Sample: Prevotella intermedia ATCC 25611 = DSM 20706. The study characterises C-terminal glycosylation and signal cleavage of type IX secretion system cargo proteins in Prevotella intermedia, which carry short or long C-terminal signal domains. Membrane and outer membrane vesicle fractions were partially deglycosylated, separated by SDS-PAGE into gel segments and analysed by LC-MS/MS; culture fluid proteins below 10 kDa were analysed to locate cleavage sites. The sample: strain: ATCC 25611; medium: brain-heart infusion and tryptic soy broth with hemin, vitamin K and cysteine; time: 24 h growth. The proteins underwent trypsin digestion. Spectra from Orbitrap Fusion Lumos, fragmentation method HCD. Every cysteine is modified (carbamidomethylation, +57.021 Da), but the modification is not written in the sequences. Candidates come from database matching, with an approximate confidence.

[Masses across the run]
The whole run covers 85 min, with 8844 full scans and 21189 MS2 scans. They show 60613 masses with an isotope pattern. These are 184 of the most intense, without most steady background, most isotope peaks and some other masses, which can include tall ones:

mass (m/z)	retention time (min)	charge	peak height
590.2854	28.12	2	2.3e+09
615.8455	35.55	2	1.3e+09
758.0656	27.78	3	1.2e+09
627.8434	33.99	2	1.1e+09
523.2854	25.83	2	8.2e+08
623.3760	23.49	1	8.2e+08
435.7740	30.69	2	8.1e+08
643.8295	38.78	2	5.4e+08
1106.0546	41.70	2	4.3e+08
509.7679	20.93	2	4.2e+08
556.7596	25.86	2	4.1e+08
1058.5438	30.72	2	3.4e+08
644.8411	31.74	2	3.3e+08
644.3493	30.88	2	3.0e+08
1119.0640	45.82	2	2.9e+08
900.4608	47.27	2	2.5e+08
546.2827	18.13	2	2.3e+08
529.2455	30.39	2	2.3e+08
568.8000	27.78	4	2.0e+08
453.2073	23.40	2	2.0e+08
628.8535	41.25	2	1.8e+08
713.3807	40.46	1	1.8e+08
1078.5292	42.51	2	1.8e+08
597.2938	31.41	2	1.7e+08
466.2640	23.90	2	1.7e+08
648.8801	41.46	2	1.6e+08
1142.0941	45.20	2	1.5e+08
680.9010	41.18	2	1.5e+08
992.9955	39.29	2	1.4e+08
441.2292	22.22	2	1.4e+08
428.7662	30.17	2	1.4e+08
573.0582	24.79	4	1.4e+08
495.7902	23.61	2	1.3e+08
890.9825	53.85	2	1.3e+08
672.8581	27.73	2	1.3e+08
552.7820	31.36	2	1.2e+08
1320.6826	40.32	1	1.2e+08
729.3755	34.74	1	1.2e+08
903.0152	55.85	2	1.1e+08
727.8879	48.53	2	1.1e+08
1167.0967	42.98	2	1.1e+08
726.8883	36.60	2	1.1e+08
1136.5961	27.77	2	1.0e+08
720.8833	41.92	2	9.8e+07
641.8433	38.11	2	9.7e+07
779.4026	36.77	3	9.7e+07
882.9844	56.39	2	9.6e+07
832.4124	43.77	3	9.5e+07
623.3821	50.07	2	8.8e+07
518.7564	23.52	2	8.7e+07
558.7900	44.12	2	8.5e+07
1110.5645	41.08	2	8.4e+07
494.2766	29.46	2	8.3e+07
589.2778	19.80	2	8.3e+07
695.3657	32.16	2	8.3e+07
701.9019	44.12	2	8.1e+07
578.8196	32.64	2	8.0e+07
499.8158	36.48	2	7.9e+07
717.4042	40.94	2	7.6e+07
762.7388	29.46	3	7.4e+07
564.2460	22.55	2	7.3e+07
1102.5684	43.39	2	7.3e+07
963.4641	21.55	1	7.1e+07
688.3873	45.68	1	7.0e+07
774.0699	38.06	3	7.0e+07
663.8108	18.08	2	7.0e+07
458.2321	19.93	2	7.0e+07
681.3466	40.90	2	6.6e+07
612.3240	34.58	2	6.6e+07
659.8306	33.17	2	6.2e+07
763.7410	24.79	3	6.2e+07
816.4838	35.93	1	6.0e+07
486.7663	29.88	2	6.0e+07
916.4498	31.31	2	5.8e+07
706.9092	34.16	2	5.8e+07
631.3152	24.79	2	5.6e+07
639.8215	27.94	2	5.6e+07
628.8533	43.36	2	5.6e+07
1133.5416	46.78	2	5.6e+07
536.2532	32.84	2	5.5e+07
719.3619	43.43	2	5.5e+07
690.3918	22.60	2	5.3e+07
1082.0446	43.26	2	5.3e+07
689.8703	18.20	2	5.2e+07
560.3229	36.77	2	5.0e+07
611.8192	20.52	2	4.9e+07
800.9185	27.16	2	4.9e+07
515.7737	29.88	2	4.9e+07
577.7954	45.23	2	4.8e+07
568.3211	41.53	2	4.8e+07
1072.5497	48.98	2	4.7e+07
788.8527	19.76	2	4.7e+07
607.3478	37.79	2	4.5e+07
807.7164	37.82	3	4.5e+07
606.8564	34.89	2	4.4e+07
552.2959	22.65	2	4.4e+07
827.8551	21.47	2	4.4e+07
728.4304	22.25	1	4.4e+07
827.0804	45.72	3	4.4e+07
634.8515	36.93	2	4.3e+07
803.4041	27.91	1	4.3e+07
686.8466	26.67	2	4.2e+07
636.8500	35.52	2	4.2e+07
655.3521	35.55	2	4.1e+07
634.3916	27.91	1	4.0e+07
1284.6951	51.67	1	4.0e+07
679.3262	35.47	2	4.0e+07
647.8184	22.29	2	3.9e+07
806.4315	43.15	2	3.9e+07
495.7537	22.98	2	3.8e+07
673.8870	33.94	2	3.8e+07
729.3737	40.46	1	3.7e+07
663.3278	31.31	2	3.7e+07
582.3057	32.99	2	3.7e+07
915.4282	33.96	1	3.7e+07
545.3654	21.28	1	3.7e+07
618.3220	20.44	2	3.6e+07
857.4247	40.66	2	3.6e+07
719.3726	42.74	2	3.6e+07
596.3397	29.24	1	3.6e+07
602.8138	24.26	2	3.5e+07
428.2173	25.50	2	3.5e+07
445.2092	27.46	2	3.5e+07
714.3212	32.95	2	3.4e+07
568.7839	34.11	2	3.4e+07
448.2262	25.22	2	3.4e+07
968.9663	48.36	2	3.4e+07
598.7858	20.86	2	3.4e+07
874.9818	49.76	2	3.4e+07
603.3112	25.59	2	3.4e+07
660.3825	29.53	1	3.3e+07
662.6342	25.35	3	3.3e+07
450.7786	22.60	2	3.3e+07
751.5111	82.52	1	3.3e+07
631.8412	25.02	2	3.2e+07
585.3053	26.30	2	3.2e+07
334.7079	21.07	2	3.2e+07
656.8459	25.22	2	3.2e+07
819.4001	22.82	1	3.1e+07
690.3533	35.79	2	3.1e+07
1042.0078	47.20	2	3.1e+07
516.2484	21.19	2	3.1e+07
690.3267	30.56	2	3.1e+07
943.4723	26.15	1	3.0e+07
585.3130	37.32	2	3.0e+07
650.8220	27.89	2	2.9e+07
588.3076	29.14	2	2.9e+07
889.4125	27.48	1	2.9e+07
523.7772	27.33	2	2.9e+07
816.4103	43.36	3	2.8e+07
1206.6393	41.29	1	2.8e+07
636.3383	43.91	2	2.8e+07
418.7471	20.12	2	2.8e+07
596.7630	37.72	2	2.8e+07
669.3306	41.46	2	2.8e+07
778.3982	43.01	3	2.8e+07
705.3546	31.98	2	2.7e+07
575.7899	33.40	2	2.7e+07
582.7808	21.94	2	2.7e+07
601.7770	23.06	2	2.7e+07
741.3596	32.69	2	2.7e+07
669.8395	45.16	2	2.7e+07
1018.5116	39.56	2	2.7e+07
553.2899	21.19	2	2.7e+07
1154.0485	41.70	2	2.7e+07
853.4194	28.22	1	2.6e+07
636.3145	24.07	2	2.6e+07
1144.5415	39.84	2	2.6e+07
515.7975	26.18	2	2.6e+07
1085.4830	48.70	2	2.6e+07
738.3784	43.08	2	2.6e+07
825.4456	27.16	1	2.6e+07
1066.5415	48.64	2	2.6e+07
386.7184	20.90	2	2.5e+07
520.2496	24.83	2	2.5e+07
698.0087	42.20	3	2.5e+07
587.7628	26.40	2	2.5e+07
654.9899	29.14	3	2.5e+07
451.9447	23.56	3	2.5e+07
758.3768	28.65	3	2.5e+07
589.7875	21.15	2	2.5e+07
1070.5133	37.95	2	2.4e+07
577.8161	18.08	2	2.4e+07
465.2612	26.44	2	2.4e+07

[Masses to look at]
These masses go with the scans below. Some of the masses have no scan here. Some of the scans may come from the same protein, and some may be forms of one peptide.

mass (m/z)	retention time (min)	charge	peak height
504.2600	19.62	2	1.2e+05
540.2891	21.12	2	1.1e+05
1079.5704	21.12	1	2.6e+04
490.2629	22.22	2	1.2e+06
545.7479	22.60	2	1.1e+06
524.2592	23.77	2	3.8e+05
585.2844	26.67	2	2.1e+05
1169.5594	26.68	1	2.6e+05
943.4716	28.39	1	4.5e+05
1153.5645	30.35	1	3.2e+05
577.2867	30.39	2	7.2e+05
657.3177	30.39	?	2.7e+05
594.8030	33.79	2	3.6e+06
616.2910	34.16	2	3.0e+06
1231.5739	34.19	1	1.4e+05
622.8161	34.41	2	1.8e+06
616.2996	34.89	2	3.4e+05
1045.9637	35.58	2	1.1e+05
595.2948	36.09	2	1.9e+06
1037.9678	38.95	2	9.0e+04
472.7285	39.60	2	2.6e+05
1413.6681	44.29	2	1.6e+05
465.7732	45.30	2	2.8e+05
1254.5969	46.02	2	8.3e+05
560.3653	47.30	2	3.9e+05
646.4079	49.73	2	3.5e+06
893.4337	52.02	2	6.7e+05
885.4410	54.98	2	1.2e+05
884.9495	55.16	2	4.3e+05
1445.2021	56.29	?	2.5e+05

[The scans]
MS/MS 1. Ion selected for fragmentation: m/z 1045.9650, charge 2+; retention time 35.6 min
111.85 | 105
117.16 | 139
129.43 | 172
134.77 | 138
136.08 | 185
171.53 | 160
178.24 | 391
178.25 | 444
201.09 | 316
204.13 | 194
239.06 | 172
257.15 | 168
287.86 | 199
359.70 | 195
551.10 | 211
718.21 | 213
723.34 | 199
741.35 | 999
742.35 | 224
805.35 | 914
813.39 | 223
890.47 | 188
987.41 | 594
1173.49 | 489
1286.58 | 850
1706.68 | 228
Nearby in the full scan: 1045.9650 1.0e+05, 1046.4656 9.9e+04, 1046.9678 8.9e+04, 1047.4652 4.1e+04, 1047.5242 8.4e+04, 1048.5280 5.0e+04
Candidates: {"AEYSIDGGGHWLPM(+15.99)NNEGK": "probable, 90%"}
Protein: T9SS C-terminal target domain-containing protein (PI172_0392, A0AAD1F6E1)
Fragment assignments: y2 (204.13); y7 (805.35); b2 (201.09); b10 (987.41); b11 (1173.49); b12 (1286.58); y7-CH4SO (741.35); imm(Y) (136.08)

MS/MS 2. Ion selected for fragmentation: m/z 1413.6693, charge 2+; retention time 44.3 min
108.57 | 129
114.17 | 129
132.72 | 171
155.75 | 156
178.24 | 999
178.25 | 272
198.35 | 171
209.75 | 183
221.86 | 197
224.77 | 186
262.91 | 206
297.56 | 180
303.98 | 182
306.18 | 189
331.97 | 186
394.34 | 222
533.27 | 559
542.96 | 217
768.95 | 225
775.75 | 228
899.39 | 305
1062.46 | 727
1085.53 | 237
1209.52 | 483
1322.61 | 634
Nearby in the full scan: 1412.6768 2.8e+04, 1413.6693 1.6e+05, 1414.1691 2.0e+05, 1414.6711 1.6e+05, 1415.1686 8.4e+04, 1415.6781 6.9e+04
Candidates: {"FVNTTEADVNVNTVLFYHNESEQR": "possible, 60%"}
Protein: T9SS C-terminal target domain-containing protein (PI172_0392, A0AAD1F6E1), if the peptide is right
Fragment assignments: y7 (899.39); y8 (1062.46); y9 (1209.52); y10 (1322.61)

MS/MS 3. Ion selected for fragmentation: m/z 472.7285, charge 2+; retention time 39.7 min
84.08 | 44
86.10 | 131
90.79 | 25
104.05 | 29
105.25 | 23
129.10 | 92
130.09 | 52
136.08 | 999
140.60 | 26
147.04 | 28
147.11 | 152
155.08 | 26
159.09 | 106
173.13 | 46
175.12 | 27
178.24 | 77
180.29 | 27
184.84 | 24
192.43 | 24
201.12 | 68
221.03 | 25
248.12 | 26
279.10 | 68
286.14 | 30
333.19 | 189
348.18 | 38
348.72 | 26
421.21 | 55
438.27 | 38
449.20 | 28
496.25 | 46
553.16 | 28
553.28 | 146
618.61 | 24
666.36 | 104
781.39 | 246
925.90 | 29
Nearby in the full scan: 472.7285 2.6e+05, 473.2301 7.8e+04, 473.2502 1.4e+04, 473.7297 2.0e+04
Candidates: {"YDLGYWK": "confident, 99%"}
Protein: T9SS C-terminal target domain-containing protein (PI172_0392, A0AAD1F6E1)
Fragment assignments: y1 (147.11); y2 (333.19); y3 (496.25); y4 (553.28); y5 (666.36); y6 (781.39); b2 (279.10); b4 (449.20); y1-H2O (129.10); y1-NH3 (130.09); a4 (421.21); internal DLG (286.14); imm(K-NH3) (84.08); imm(L/I) (86.10); imm(Y) (136.08); imm(W) (159.09)

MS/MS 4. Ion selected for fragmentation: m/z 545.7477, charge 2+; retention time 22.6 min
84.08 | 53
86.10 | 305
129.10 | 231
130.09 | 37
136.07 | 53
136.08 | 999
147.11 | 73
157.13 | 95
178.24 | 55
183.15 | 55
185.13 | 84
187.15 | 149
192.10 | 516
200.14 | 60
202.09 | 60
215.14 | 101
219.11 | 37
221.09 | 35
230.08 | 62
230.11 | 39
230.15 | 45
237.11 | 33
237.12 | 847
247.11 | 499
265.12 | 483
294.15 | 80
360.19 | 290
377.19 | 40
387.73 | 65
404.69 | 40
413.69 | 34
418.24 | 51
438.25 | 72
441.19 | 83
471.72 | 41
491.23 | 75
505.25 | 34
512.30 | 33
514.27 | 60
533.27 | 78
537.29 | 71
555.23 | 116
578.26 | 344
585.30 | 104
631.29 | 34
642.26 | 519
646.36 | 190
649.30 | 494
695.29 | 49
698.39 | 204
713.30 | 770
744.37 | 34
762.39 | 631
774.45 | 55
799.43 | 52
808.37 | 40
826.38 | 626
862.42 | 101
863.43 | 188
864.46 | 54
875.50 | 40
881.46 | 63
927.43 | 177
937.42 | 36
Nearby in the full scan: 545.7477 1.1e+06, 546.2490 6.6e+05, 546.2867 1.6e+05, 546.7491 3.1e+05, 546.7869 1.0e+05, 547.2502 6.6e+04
Candidates: {"YTLASNM(+15.99)M(+15.99)K": "confident, 99%"}
Protein: T9SS C-terminal target domain-containing protein (PI172_0392, A0AAD1F6E1)
Fragment assignments: y1 (147.11); y2 (294.15); y3 (441.19); y4 (555.23); y5 (642.26); y6 (713.30); y7 (826.38); y7++ (413.69); y8 (927.43); b2 (265.12); y1-H2O (129.10); y1-NH3 (130.09); y2-CH4SO (230.15); y3-CH4SO (377.19); y4-CH4SO (491.23); y5-CH4SO (578.26); y6-CH4SO (649.30); y6-H2O (695.29); y7-CH4SO (762.39); y7-H2O (808.37); y7-H2O++ (404.69); y8-CH4SO (863.43); b2-H2O (247.11); b3-H2O (360.19); a2 (237.12); internal LA-CO (157.13); internal LA (185.13); internal TL-CO (187.15); internal TL (215.14); imm(K-NH3) (84.08); imm(L/I) (86.10); imm(Y) (136.08)

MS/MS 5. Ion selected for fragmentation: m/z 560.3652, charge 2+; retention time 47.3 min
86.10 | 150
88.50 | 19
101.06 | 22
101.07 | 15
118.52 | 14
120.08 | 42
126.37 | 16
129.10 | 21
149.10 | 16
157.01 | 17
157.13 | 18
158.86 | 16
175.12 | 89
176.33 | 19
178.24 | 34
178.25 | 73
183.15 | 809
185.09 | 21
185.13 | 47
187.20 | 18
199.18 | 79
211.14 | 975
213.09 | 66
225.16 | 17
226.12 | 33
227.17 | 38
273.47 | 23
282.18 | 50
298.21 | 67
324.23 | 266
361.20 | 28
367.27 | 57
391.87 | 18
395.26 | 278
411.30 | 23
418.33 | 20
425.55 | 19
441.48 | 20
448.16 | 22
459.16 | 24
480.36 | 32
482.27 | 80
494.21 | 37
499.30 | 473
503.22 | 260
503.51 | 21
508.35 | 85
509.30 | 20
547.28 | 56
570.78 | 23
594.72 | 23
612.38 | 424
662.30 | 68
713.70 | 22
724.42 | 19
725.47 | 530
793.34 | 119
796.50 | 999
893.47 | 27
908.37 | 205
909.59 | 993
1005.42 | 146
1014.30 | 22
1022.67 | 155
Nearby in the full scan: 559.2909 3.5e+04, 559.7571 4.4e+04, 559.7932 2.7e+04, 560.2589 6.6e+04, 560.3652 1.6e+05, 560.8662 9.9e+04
Candidates: {"PLIAILPQVR": "confident, 99%"}
Protein: T9SS C-terminal target domain-containing protein (PI172_0392, A0AAD1F6E1)
Fragment assignments: y1 (175.12); y4 (499.30); y5 (612.38); y6 (725.47); y7 (796.50); y8 (909.59); y9 (1022.67); b2 (211.14); b3 (324.23); b4 (395.26); b5 (508.35); y4-NH3 (482.27); a2 (183.15); a4 (367.27); a5 (480.36); internal IA-CO (157.13); internal IA (185.13); internal LI-CO (199.18); internal PQ (226.12); internal LI (227.17); internal LIA (298.21); internal LIAI (411.30); imm(L/I) (86.10)

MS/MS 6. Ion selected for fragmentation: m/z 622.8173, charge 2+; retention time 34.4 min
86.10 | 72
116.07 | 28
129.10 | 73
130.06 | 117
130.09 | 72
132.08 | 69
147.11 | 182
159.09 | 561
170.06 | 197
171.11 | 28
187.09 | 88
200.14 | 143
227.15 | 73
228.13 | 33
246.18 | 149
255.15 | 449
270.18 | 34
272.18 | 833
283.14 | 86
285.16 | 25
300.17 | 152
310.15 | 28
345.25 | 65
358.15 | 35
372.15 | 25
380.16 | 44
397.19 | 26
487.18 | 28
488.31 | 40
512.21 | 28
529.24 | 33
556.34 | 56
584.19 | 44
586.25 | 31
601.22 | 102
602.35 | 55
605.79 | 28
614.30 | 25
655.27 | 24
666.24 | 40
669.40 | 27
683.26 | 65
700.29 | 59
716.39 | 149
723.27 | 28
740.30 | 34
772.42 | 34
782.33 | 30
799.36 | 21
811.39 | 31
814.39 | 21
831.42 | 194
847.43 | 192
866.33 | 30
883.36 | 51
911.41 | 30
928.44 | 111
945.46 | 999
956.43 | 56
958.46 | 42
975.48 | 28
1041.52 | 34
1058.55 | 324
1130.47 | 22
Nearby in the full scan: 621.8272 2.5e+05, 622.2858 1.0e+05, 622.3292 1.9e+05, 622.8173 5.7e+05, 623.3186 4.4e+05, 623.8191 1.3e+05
Candidates: {"WLNDNNE(+14.02)VVK": "probable, 90%"}
Protein: T9SS C-terminal target domain-containing protein (PI172_0392, A0AAD1F6E1)
Fragment assignments: y1 (147.11); y2 (246.18); y3 (345.25); y4 (488.31); y5 (602.35); y6 (716.39); y7 (831.42); y8 (945.46); y9 (1058.55); b2 (300.17); b4 (529.24); y1-H2O (129.10); y1-NH3 (130.09); y7-NH3 (814.39); y8-NH3 (928.44); y9-NH3 (1041.52); b3-NH3 (397.19); b4-NH3 (512.21); b6-NH3 (740.30); b7-NH3 (883.36); a2 (272.18); parent-NH3++ (614.30); internal LN (228.13); internal NNE(+14.02) (372.15); internal DNNE(+14.02) (487.18); imm(L/I) (86.10); imm(W) (159.09)

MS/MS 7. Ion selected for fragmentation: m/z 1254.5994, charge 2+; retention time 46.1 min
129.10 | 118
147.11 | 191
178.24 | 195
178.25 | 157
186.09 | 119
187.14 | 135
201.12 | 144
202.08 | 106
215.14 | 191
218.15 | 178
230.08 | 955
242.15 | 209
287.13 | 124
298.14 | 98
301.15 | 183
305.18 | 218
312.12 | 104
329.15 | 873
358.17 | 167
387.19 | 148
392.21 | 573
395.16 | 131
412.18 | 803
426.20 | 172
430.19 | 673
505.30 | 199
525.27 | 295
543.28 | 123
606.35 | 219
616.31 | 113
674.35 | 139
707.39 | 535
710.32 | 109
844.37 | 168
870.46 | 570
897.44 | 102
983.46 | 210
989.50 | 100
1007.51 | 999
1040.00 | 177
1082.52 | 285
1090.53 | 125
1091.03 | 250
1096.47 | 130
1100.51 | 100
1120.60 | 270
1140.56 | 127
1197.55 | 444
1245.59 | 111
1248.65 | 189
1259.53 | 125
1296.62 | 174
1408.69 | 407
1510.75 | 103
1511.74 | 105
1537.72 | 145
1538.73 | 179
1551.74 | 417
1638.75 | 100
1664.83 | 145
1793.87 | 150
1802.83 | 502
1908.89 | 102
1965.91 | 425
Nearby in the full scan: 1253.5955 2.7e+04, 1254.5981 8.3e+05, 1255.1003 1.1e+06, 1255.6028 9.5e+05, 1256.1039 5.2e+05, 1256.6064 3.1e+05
Candidates: {"NDVTLGDEIE(+14.02)CQIHYTTISSAK": "probable, 90%"}
Protein: T9SS C-terminal target domain-containing protein (PI172_0392, A0AAD1F6E1)
Fragment assignments: y1 (147.11); y2 (218.15); y3 (305.18); y4 (392.21); y5 (505.30); y6 (606.35); y7 (707.39); y8 (870.46); y9 (1007.51); y10 (1120.60); y11 (1248.65); y12 (1408.69); y13 (1551.74); y14 (1664.83); y15 (1793.87); y15++ (897.44); y16 (1908.89); y17 (1965.91); y17++ (983.46); y18++ (1040.00); y19++ (1090.53); b2 (230.08); b3 (329.15); b4 (430.19); b5 (543.28); b8 (844.37); b10 (1100.51); b14 (1638.75); y1-H2O (129.10); y2-NH3 (201.12); y9-H2O (989.50); b3-NH3 (312.12); b4-H2O (412.18); b5-H2O (525.27); a2 (202.08); a3 (301.15); parent-H2O++ (1245.59); internal TL-CO (187.14); internal TL (215.14); internal QI (242.15); internal TLGD (387.19); y19++ iso1 (1091.03)

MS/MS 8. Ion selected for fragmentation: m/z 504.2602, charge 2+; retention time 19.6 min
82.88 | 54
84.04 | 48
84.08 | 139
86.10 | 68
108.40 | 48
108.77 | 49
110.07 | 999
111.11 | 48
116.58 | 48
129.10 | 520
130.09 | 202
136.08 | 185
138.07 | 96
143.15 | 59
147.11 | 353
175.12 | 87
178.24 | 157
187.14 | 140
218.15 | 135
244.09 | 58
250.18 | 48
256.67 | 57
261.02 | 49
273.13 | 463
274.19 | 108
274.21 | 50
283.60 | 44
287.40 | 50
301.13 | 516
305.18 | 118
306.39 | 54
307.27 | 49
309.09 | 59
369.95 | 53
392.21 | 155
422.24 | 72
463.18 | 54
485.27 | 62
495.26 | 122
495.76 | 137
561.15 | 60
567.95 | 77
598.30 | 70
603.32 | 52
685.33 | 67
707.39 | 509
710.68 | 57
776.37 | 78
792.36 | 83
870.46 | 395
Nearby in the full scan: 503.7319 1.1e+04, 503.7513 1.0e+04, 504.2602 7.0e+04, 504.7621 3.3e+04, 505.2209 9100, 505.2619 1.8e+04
Against scan 7, this peptide measures about 1500.68 Da lighter. The peaks in common include that scan's y1, y2, y3, y4, y7 and y8.
Candidates: {"HYTTISSAK": "confident, 99%"}
Protein: T9SS C-terminal target domain-containing protein (PI172_0392, A0AAD1F6E1)
Fragment assignments: y1 (147.11); y2 (218.15); y3 (305.18); y4 (392.21); y7 (707.39); y8 (870.46); b2 (301.13); y1-H2O (129.10); y1-NH3 (130.09); b5-H2O (598.30); b6-H2O (685.33); a2 (273.13); parent-H2O++ (495.26); imm(K-NH3) (84.08); imm(L/I) (86.10); imm(H) (110.07); imm(Y) (136.08); parent-H2O++ iso1 (495.76)

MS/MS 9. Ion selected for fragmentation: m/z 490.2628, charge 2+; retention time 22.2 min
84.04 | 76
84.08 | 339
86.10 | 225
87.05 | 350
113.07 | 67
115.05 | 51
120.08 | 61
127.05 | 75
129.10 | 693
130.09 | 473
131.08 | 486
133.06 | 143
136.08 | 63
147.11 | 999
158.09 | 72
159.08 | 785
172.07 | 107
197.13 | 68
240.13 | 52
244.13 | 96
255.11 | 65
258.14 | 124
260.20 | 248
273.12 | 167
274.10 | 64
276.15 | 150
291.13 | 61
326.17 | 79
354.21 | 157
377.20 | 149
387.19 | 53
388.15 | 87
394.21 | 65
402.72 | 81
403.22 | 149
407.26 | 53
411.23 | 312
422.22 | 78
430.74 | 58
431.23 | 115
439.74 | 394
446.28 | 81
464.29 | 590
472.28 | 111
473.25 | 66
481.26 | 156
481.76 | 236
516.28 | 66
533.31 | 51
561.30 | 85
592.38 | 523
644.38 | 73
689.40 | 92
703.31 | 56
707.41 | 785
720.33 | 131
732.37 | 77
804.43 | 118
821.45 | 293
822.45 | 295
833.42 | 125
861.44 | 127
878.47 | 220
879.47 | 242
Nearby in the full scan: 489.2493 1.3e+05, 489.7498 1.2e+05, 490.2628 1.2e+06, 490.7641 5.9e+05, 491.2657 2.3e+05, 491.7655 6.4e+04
Candidates: {"TGNDKGFLK": "confident, 99%"}
Protein: T9SS C-terminal target domain-containing protein (PI172_0392, A0AAD1F6E1)
Fragment assignments: y1 (147.11); y2 (260.20); y3 (407.26); y4 (464.29); y5 (592.38); y6 (707.41); y6++ (354.21); y7 (821.45); y7++ (411.23); y8 (878.47); y8++ (439.74); b2 (159.08); b3 (273.12); b4 (388.15); b7 (720.33); b8 (833.42); y1-H2O (129.10); y1-NH3 (130.09); y4-H2O (446.28); y6-H2O (689.40); y7-NH3 (804.43); y7-NH3++ (402.72); y8-NH3 (861.44); y8-H2O++ (430.74); y8-NH3++ (431.23); b3-H2O (255.11); b7-NH3 (703.31); a2 (131.08); parent-H2O++ (481.26); internal GN (172.07); internal DK (244.13); imm(K-NH3) (84.08); imm(L/I) (86.10); imm(N) (87.05); imm(F) (120.08); y7 iso1 (822.45); y8 iso1 (879.47)

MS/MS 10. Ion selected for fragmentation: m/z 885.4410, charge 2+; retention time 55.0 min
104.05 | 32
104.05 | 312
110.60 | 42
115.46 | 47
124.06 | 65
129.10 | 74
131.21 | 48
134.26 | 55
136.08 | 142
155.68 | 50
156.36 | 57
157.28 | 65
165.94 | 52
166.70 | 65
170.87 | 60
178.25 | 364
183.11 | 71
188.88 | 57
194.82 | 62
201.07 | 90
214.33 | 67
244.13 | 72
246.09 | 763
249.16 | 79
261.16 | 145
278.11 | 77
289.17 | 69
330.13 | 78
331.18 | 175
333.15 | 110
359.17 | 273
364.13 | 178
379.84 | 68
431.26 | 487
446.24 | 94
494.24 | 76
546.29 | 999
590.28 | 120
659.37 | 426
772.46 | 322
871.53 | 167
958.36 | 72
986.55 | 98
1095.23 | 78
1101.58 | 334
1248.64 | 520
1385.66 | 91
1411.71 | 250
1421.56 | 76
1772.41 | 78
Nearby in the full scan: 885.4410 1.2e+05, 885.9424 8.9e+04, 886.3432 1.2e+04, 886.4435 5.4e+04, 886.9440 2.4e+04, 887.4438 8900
Candidates: {"GGMLYFDDVLIN(+0.98)GLNK": "confident, 99%"}
Protein: T9SS C-terminal target domain-containing protein (PI172_0392, A0AAD1F6E1)
Fragment assignments: y2 (261.16); y4 (431.26); y5 (546.29); y6 (659.37); y7 (772.46); y8 (871.53); y9 (986.55); y10 (1101.58); y11 (1248.64); y12 (1411.71); b3 (246.09); b4 (359.17); y1-H2O (129.10); y2-NH3 (244.13); a4 (331.18); internal DDV (330.13); imm(M) (104.05); imm(Y) (136.08)

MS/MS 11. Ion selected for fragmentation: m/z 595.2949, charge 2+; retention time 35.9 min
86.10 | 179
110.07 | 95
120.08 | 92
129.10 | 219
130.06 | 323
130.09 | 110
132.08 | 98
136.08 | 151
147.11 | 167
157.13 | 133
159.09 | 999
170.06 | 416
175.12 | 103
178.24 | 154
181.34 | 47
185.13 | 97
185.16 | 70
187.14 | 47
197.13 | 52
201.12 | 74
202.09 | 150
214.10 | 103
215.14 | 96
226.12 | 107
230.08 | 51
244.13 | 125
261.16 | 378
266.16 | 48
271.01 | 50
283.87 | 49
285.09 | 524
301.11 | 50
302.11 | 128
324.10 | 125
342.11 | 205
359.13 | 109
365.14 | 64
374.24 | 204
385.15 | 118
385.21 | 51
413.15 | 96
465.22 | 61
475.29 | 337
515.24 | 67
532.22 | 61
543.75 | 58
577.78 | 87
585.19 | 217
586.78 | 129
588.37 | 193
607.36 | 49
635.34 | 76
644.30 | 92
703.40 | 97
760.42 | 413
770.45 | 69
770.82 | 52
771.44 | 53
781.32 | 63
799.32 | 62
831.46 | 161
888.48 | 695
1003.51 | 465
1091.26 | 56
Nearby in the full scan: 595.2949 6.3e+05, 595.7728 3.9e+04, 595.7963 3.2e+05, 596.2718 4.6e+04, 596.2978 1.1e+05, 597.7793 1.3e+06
Candidates: {"WN(+0.98)GAGDITLNK": "confident, 99%"}
Protein: T9SS C-terminal target domain-containing protein (PI172_0392, A0AAD1F6E1)
Fragment assignments: y1 (147.11); y2 (261.16); y3 (374.24); y4 (475.29); y5 (588.37); y6 (703.40); y7 (760.42); y8 (831.46); y9 (888.48); y10 (1003.51); b2 (302.11); b3 (359.13); y1-H2O (129.10); y1-NH3 (130.09); y2-NH3 (244.13); b2-NH3 (285.09); b3-NH3 (342.11); b4-NH3 (413.15); b6-NH3 (585.19); b8-NH3 (799.32); parent-NH3++ (586.78); internal IT-CO (187.14); internal IT-H2O (197.13); internal IT (215.14); internal N(+0.98)GAG (301.11); imm(L/I) (86.10); imm(W) (159.09)

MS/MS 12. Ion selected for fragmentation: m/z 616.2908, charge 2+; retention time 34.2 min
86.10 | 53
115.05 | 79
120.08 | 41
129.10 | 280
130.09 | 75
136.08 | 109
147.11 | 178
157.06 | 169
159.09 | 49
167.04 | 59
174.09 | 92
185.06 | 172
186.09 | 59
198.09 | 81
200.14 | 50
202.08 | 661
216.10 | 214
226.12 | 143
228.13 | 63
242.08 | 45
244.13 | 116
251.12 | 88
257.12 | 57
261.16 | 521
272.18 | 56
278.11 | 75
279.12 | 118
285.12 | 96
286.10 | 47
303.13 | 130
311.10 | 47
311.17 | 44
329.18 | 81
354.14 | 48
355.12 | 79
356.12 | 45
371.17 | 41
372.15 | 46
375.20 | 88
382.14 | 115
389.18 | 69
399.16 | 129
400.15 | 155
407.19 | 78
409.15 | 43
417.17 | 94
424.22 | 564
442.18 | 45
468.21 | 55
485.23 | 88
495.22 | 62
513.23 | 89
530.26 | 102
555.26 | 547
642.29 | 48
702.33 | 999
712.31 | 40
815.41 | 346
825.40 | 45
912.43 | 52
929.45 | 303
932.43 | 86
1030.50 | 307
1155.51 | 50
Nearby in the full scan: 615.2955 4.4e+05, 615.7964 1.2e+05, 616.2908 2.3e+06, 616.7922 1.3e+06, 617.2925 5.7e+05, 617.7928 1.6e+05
Candidates: {"SNTNIFMYNK": "confident, 99%"}
Protein: T9SS C-terminal target domain-containing protein (PI172_0392, A0AAD1F6E1)
Fragment assignments: y1 (147.11); y2 (261.16); y3 (424.22); y4 (555.26); y5 (702.33); y6 (815.41); y7 (929.45); y8 (1030.50); b2 (202.08); b3 (303.13); b4 (417.17); b5 (530.26); y1-H2O (129.10); y1-NH3 (130.09); y2-NH3 (244.13); y3-NH3 (407.19); y7-NH3 (912.43); b2-NH3 (185.06); b3-H2O (285.12); b3-NH3 (286.10); b4-H2O (399.16); b4-NH3 (400.15); b5-NH3 (513.23); a2 (174.09); internal NT-H2O (198.09); internal NI-CO (200.14); internal NT (216.10); internal NI (228.13); internal FM-CO (251.12); internal YN (278.11); internal FM (279.12); internal TNI-H2O (311.17); internal TNI (329.18); internal NIF (375.20); internal MYN (409.15); internal FMY (442.18); imm(L/I) (86.10); imm(F) (120.08); imm(Y) (136.08)

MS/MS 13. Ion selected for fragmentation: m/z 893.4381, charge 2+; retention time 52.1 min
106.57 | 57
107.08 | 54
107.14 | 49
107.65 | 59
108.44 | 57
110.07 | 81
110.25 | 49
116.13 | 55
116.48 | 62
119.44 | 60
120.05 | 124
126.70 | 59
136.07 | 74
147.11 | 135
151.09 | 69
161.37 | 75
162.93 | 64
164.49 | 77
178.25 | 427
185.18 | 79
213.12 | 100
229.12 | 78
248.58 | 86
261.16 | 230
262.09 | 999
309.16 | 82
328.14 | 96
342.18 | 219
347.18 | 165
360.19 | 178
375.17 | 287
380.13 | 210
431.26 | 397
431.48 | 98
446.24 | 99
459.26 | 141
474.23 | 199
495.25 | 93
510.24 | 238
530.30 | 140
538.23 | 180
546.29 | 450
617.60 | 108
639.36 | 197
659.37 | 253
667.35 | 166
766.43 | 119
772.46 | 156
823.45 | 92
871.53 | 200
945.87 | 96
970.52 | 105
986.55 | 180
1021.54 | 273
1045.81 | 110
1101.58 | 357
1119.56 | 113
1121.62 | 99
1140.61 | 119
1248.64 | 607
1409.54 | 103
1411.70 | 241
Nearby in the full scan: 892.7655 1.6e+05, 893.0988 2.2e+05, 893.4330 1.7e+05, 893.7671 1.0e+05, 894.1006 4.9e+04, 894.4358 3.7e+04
Against scan 10, the neutral mass is about 15.99 Da heavier. Recurring here: scan 10's y5, y6, y7, y8, y9, y10, y11 and y12. Moved by the same mass: that scan's b3 to 262.09, b4 to 375.17.
Candidates: {"GGM(+15.99)LYFDDVLIN(+0.98)GLNK": "confident, 99%"}
Protein: T9SS C-terminal target domain-containing protein (PI172_0392, A0AAD1F6E1)
Fragment assignments: y1 (147.11); y2 (261.16); y4 (431.26); y5 (546.29); y6 (659.37); y7 (772.46); y8 (871.53); y9 (986.55); y10 (1101.58); y11 (1248.64); y12 (1411.70); b3 (262.09); b4 (375.17); b5 (538.23); b5-CH4SO (474.23); a4 (347.18); a5 (510.24); internal IN(+0.98) (229.12); imm(Y) (136.07)

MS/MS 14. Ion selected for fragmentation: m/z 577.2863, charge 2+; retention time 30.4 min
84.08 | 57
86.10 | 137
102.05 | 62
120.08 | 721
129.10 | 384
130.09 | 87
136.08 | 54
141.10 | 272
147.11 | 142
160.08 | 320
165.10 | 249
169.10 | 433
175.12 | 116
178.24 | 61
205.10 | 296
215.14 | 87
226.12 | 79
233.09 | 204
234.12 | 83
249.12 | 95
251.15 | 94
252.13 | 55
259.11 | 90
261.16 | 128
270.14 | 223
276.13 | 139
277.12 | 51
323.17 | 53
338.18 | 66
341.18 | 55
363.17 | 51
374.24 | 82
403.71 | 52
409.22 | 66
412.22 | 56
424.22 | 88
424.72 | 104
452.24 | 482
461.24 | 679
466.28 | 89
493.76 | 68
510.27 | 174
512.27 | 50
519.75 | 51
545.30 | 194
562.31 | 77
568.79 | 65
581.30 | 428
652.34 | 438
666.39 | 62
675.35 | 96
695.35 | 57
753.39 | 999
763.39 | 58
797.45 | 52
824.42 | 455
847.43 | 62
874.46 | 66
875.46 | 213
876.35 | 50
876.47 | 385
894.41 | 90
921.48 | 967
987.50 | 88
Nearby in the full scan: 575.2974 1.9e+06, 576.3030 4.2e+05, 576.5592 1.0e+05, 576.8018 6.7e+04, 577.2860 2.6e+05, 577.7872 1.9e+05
Candidates: {"MTPATAATSFR": "confident, 99%"}
Protein: T9SS C-terminal target domain-containing protein (PI172_0392, A0AAD1F6E1)
Fragment assignments: y1 (175.12); y3 (409.22); y4 (510.27); y5 (581.30); y6 (652.34); y7 (753.39); y8 (824.42); y9 (921.48); y9++ (461.24); b2 (233.09); y8-H2O++ (403.71); y9-H2O++ (452.24); a2 (205.10); internal PA-CO (141.10); internal PA (169.10); internal TPA-H2O (252.13); internal TPA (270.14); internal PATA (341.18); internal PATAA (412.22); imm(F) (120.08)

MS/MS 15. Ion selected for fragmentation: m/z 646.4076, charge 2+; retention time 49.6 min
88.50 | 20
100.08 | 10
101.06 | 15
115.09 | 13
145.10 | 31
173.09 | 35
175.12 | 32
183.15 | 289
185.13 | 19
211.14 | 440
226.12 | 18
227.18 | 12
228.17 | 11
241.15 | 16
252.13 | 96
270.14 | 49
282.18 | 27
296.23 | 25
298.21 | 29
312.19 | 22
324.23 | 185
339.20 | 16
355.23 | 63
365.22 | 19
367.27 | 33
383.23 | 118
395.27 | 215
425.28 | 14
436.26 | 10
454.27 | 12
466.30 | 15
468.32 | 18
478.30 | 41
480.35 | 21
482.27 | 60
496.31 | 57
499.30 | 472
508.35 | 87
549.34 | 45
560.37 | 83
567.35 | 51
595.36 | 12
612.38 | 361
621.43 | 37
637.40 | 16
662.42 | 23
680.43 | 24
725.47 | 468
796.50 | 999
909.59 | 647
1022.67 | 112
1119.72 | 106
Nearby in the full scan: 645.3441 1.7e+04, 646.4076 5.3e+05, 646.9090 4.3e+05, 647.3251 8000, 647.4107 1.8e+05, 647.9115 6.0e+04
Against scan 5, the neutral mass is about 172.08 Da heavier. Recurring here: scan 5's y1, y4, y5, y6, y7, y8 and y9. Moved by the same mass: that scan's b2 to 383.23 (b4 here), b3 to 496.31 (b5 here), b4 to 567.35 (b6 here), b5 to 680.43 (b7 here).
Candidates: {"ATPLIAILPQVR": "confident, 99%"}
Protein: T9SS C-terminal target domain-containing protein (PI172_0392, A0AAD1F6E1)
Fragment assignments: y1 (175.12); y4 (499.30); y5 (612.38); y6 (725.47); y7 (796.50); y8 (909.59); y9 (1022.67); y10 (1119.72); y10++ (560.37); b2 (173.09); b3 (270.14); b4 (383.23); b5 (496.31); b6 (567.35); b7 (680.43); y4-NH3 (482.27); y5-NH3 (595.36); b3-H2O (252.13); b4-H2O (365.22); b5-H2O (478.30); b6-H2O (549.34); b7-H2O (662.42); a2 (145.10); a4 (355.23); a5 (468.32); parent-H2O++ (637.40); internal PL-CO (183.15); internal IA (185.13); internal PL (211.14); internal PQ (226.12); internal LI (227.18); internal LIA (298.21); internal TPL (312.19); internal PLI (324.23); internal LPQ (339.20); internal PLIA (395.27); internal TPLI (425.28); internal PLIAI (508.35); internal PLIAIL (621.43)

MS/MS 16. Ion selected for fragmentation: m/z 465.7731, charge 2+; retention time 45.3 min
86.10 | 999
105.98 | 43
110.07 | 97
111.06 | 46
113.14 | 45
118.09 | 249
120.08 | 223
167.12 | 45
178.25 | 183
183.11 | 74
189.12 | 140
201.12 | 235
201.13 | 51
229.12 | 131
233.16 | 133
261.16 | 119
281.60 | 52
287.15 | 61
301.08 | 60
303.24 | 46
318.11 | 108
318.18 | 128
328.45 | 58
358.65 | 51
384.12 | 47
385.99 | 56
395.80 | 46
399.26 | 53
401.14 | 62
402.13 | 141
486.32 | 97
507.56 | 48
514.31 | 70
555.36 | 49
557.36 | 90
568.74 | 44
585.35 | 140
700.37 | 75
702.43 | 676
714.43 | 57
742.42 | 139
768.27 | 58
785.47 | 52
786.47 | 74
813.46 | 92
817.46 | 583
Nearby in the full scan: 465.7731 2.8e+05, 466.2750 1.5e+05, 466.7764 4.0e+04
Candidates: {"IDFRPLAV": "confident, 99%"}
Protein: T9SS C-terminal target domain-containing protein (PI172_0392, A0AAD1F6E1)
Fragment assignments: y1 (118.09); y2 (189.12); y4 (399.26); y5 (555.36); y6 (702.43); y7 (817.46); b2 (229.12); b6 (742.42); b7 (813.46); a2 (201.12); a6 (714.43); a7 (785.47); internal FRPL (514.31); imm(L/I) (86.10); imm(F) (120.08)

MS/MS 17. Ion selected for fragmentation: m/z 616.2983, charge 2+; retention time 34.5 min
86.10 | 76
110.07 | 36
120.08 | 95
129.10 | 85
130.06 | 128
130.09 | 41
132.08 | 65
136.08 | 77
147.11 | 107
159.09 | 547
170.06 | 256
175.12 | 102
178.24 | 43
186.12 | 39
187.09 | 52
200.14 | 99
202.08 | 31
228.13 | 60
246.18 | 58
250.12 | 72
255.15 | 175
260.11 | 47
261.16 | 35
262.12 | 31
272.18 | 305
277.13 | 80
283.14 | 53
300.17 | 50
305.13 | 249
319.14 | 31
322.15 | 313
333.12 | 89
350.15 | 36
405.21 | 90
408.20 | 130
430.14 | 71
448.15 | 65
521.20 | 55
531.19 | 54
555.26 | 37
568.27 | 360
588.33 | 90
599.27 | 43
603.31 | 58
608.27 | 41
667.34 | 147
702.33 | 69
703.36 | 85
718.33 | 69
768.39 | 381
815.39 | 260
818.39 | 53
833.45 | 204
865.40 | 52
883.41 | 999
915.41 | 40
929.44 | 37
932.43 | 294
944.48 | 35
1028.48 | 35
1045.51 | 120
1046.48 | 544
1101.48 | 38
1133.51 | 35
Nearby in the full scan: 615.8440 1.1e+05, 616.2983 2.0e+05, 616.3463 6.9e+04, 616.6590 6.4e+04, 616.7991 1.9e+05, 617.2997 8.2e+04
Candidates: {"WLNDDNEVVK": "confident, 99%"}
Protein: T9SS C-terminal target domain-containing protein (PI172_0392, A0AAD1F6E1) (or a close relative)
Fragment assignments: y1 (147.11); y2 (246.18); y5 (588.33); y6 (703.36); y7 (818.39); y8 (932.43); y9 (1045.51); b2 (300.17); y1-H2O (129.10); y1-NH3 (130.09); y8-NH3 (915.41); a2 (272.18); imm(L/I) (86.10); imm(W) (159.09)
Likely interfering peptide: WYDTVYTER (2+, m/z 616.78): y1 (175.12); b2 (350.15); y3 (405.21); y4 (568.27); y5 (667.34); y6 (768.39); y7 (883.41); y8 (1046.48)

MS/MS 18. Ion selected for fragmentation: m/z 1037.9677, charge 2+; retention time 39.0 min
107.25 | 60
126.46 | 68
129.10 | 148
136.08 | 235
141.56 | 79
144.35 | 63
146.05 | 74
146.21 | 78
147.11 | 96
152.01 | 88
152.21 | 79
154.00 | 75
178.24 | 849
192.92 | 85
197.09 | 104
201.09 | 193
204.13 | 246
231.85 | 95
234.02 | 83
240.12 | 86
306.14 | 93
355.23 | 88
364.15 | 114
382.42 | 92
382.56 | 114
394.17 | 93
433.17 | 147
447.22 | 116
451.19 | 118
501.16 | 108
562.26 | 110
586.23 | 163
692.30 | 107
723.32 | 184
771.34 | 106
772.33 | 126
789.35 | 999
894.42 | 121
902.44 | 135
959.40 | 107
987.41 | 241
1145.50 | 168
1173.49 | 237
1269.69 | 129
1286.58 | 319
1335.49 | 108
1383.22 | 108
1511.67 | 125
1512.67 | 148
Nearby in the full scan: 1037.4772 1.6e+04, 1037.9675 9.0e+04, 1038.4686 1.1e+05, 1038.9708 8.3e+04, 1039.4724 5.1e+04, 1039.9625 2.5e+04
Against scan 1, this peptide measures about 15.99 Da lighter. Recurring here: that scan's b2, b10, b11, b12 and y2. Shifted by that mass: that scan's y7 to 789.35.
Candidates: {"AEYSIDGGGHWLPMNNEGK": "confident, 99%"}
Protein: T9SS C-terminal target domain-containing protein (PI172_0392, A0AAD1F6E1)
Fragment assignments: y1 (147.11); y2 (204.13); y4 (447.22); y6 (692.30); y7 (789.35); y8 (902.44); y14 (1511.67); b2 (201.09); b3 (364.15); b4 (451.19); b10 (987.41); b11 (1173.49); b12 (1286.58); y1-H2O (129.10); y7-H2O (771.34); y7-NH3 (772.33); b4-H2O (433.17); a11 (1145.50); imm(Y) (136.08); y14 iso1 (1512.67)

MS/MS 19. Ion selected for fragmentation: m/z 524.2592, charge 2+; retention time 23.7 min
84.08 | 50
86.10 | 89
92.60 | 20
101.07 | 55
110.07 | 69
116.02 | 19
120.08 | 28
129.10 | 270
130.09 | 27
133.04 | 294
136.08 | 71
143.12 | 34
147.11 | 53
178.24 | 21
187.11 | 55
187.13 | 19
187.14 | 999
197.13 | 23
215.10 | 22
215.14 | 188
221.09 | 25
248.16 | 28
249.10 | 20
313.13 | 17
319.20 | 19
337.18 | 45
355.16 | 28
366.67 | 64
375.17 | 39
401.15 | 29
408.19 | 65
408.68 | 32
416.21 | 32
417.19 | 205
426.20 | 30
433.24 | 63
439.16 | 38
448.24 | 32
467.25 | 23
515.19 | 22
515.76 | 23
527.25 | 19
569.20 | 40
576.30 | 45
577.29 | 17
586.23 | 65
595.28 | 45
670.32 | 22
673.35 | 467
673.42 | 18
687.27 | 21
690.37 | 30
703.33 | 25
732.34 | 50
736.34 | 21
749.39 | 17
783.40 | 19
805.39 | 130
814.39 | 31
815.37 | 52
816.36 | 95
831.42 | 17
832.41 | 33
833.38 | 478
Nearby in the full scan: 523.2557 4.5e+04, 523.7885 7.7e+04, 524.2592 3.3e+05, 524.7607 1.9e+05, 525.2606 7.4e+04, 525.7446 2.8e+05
Candidates: {"TICPE(+14.02)NATK": "probable, 90%"}
Protein: T9SS C-terminal target domain-containing protein (PI172_0392, A0AAD1F6E1)
Fragment assignments: y1 (147.11); y2 (248.16); y3 (319.20); y4 (433.24); y5 (576.30); y6 (673.35); y6++ (337.18); y7 (833.38); y7++ (417.19); b2 (215.14); b3 (375.17); y1-H2O (129.10); y1-NH3 (130.09); y4-NH3 (416.21); y7-H2O (815.37); y7-NH3 (816.36); y7-H2O++ (408.19); y7-NH3++ (408.68); b2-H2O (197.13); a2 (187.14); internal PE(+14.02)N (355.16); internal CPE(+14.02) (401.15); internal PE(+14.02)NA (426.20); internal CPE(+14.02)N (515.19); internal PE(+14.02)NAT (527.25); imm(K-NH3) (84.08); imm(L/I) (86.10); imm(C(cam)) (133.04)

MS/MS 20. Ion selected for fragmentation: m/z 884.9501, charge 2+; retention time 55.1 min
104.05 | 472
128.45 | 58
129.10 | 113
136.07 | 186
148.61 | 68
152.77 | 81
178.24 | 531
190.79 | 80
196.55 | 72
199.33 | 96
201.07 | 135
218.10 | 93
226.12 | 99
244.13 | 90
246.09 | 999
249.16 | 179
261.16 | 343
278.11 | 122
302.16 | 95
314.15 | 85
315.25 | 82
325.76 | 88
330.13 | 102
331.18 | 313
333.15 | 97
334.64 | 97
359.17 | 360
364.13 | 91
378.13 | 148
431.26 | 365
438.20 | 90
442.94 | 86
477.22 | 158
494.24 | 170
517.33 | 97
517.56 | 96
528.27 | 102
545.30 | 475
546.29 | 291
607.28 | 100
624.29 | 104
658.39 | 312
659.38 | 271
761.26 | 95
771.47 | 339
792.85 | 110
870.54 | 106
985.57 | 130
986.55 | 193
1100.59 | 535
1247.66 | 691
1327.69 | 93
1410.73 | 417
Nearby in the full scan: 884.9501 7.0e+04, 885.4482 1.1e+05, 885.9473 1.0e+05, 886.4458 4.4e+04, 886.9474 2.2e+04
Compared with scan 10, this peptide measures about 0.98 Da lighter. Recurring here: scan 10's b3, b4, y2 and y4. Moved by the same mass: that scan's y5 to 545.30, y6 to 658.39, y7 to 771.47, y8 to 870.54, y9 to 985.57.
Candidates: {"GGMLYFDDVLINGLNK": "confident, 99%"}
Protein: T9SS C-terminal target domain-containing protein (PI172_0392, A0AAD1F6E1)
Fragment assignments: y2 (261.16); y4 (431.26); y5 (545.30); y6 (658.39); y7 (771.47); y8 (870.54); y9 (985.57); y10 (1100.59); y11 (1247.66); y12 (1410.73); b3 (246.09); b4 (359.17); y1-H2O (129.10); y2-NH3 (244.13); y5-NH3 (528.27); a3 (218.10); a4 (331.18); internal DDV (330.13); internal FDD (378.13); imm(M) (104.05); imm(Y) (136.07)

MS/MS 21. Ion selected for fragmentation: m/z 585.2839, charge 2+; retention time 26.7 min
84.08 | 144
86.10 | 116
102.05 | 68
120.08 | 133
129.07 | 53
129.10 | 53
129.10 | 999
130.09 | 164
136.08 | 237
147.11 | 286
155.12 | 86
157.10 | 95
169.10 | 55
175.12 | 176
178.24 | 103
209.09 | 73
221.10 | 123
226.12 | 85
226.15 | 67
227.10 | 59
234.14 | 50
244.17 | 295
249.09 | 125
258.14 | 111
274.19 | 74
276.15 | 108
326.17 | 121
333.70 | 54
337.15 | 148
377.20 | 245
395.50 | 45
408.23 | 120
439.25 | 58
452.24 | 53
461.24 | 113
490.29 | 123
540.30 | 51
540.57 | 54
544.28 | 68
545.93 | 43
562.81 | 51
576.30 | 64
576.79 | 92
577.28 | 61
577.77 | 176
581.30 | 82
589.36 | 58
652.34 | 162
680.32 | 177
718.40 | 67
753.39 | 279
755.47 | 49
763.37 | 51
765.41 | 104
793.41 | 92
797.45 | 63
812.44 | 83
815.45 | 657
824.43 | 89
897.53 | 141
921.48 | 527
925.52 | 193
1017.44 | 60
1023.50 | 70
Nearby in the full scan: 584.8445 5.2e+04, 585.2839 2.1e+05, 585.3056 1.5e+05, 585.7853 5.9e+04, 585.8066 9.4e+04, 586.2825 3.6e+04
Against scan 14, this peptide measures about 16.00 Da heavier. Shared peaks include scan 14's y1, y5, y6, y7, y8, y9 and y9++. Shifted by that mass: scan 14's b2 to 249.09.
Candidates: {"M(+15.99)TPATAATSFR": "confident, 99%"}
Protein: T9SS C-terminal target domain-containing protein (PI172_0392, A0AAD1F6E1)
Fragment assignments: y1 (175.12); y5 (581.30); y6 (652.34); y7 (753.39); y7++ (377.20); y8 (824.43); y9 (921.48); y9++ (461.24); b2 (249.09); y9-H2O++ (452.24); a2 (221.10); imm(F) (120.08)

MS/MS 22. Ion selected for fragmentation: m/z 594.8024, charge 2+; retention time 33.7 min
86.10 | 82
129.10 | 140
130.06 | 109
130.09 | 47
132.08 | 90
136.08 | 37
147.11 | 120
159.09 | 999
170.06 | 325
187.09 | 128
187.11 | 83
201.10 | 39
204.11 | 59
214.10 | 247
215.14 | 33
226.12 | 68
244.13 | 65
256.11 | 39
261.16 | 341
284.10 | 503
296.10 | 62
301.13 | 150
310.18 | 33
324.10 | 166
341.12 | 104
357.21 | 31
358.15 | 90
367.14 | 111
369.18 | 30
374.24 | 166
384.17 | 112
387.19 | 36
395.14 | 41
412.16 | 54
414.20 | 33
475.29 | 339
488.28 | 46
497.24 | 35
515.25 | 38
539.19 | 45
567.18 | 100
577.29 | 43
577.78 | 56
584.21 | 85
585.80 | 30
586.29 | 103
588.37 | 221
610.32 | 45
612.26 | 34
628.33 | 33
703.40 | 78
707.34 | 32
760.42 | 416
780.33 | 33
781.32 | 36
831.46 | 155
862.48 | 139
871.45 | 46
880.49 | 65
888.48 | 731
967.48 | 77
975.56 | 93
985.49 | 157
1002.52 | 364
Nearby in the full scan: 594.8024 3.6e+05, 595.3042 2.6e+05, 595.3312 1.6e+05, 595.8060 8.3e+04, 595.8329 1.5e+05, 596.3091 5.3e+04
Compared with scan 11, this peptide measures about 0.98 Da lighter. The peaks in common include scan 11's y2, y3, y4, y5, y6, y7, y8 and y9. Shifted by that mass: that scan's b2 to 301.13, b3 to 358.15, y10 to 1002.52.
Candidates: {"WNGAGDITLNK": "confident, 99%"}
Protein: T9SS C-terminal target domain-containing protein (PI172_0392, A0AAD1F6E1)
Fragment assignments: y1 (147.11); y2 (261.16); y3 (374.24); y4 (475.29); y5 (588.37); y6 (703.40); y7 (760.42); y8 (831.46); y9 (888.48); y10 (1002.52); b2 (301.13); b3 (358.15); y1-H2O (129.10); y1-NH3 (130.09); y2-NH3 (244.13); y3-NH3 (357.21); y9-NH3 (871.45); y10-NH3 (985.49); b2-NH3 (284.10); b3-NH3 (341.12); b4-NH3 (412.16); b6-NH3 (584.21); parent-H2O++ (585.80); parent-NH3++ (586.29); internal IT (215.14); internal GDIT (387.19); imm(L/I) (86.10); imm(W) (159.09)

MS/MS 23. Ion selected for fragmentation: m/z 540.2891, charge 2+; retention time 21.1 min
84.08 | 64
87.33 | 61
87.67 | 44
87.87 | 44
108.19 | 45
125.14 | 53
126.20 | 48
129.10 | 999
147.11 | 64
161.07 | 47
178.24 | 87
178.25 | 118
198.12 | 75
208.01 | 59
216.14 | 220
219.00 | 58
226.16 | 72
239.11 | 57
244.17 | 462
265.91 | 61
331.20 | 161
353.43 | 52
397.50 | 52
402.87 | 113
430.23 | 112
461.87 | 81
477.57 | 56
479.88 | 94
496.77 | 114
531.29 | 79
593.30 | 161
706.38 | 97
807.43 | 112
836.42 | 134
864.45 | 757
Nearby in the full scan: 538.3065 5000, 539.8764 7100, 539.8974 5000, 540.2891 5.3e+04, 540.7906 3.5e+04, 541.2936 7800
Candidates: {"SKGTLYGEPK": "confident, 99%"}
Protein: T9SS C-terminal target domain-containing protein (PI172_0392, A0AAD1F6E1)
Fragment assignments: y1 (147.11); y2 (244.17); y4 (430.23); y5 (593.30); y6 (706.38); y7 (807.43); y8 (864.45); y9++ (496.77); b2 (216.14); b8 (836.42); y1-H2O (129.10); y2-H2O (226.16); b2-H2O (198.12); parent-H2O++ (531.29); imm(K-NH3) (84.08)

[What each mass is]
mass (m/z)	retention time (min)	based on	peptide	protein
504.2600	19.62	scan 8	HYTTISSAK	T9SS C-terminal target domain-containing protein (A0AAD1F6E1)
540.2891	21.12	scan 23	SKGTLYGEPK	T9SS C-terminal target domain-containing protein (A0AAD1F6E1)
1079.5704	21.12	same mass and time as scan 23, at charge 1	SKGTLYGEPK	T9SS C-terminal target domain-containing protein (A0AAD1F6E1)
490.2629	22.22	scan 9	TGNDKGFLK	T9SS C-terminal target domain-containing protein (A0AAD1F6E1)
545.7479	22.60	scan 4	YTLASNM(+15.99)M(+15.99)K	T9SS C-terminal target domain-containing protein (A0AAD1F6E1)
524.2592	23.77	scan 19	TICPE(+14.02)NATK	T9SS C-terminal target domain-containing protein (A0AAD1F6E1)
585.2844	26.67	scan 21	M(+15.99)TPATAATSFR	T9SS C-terminal target domain-containing protein (A0AAD1F6E1)
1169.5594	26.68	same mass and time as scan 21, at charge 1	M(+15.99)TPATAATSFR	T9SS C-terminal target domain-containing protein (A0AAD1F6E1)
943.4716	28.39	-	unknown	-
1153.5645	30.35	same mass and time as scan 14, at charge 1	MTPATAATSFR	T9SS C-terminal target domain-containing protein (A0AAD1F6E1)
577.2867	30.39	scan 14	MTPATAATSFR	T9SS C-terminal target domain-containing protein (A0AAD1F6E1)
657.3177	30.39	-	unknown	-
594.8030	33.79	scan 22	WNGAGDITLNK	T9SS C-terminal target domain-containing protein (A0AAD1F6E1)
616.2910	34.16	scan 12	SNTNIFMYNK	T9SS C-terminal target domain-containing protein (A0AAD1F6E1)
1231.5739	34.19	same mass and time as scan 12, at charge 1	SNTNIFMYNK	T9SS C-terminal target domain-containing protein (A0AAD1F6E1)
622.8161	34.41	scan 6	WLNDNNE(+14.02)VVK	T9SS C-terminal target domain-containing protein (A0AAD1F6E1)
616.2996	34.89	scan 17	WLNDDNEVVK	T9SS C-terminal target domain-containing protein (A0AAD1F6E1) (or a close relative)
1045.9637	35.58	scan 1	AEYSIDGGGHWLPM(+15.99)NNEGK	T9SS C-terminal target domain-containing protein (A0AAD1F6E1)
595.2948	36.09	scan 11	WN(+0.98)GAGDITLNK	T9SS C-terminal target domain-containing protein (A0AAD1F6E1)
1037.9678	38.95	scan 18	AEYSIDGGGHWLPMNNEGK	T9SS C-terminal target domain-containing protein (A0AAD1F6E1)
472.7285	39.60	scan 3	YDLGYWK	T9SS C-terminal target domain-containing protein (A0AAD1F6E1)
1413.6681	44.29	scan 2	FVNTTEADVNVNTVLFYHNESEQR (uncertain)	T9SS C-terminal target domain-containing protein (A0AAD1F6E1), if the peptide is right
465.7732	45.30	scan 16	IDFRPLAV	T9SS C-terminal target domain-containing protein (A0AAD1F6E1)
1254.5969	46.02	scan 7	NDVTLGDEIE(+14.02)CQIHYTTISSAK	T9SS C-terminal target domain-containing protein (A0AAD1F6E1)
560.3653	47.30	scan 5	PLIAILPQVR	T9SS C-terminal target domain-containing protein (A0AAD1F6E1)
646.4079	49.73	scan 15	ATPLIAILPQVR	T9SS C-terminal target domain-containing protein (A0AAD1F6E1)
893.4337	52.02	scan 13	GGM(+15.99)LYFDDVLIN(+0.98)GLNK	T9SS C-terminal target domain-containing protein (A0AAD1F6E1)
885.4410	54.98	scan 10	GGMLYFDDVLIN(+0.98)GLNK	T9SS C-terminal target domain-containing protein (A0AAD1F6E1)
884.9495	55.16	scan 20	GGMLYFDDVLINGLNK	T9SS C-terminal target domain-containing protein (A0AAD1F6E1)
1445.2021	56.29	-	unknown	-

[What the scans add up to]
- Scans 1, 3, 4, 5, 6, 7, 8, 9, 10, 11, 12, 13, 14, 15, 16, 17, 18, 19, 20, 21, 22 and 23: 17 peptides of T9SS C-terminal target domain-containing protein (PI172_0392, A0AAD1F6E1). These scans cover residues 365-373, 381-402, 413-422, 449-457, 487-498, 533-541, 652-671, 674-681, 739-745, 750-776 and 779-808 of its 1235 residues. 1 of the peptides could also come from a close relative. Scan 2 may belong here too.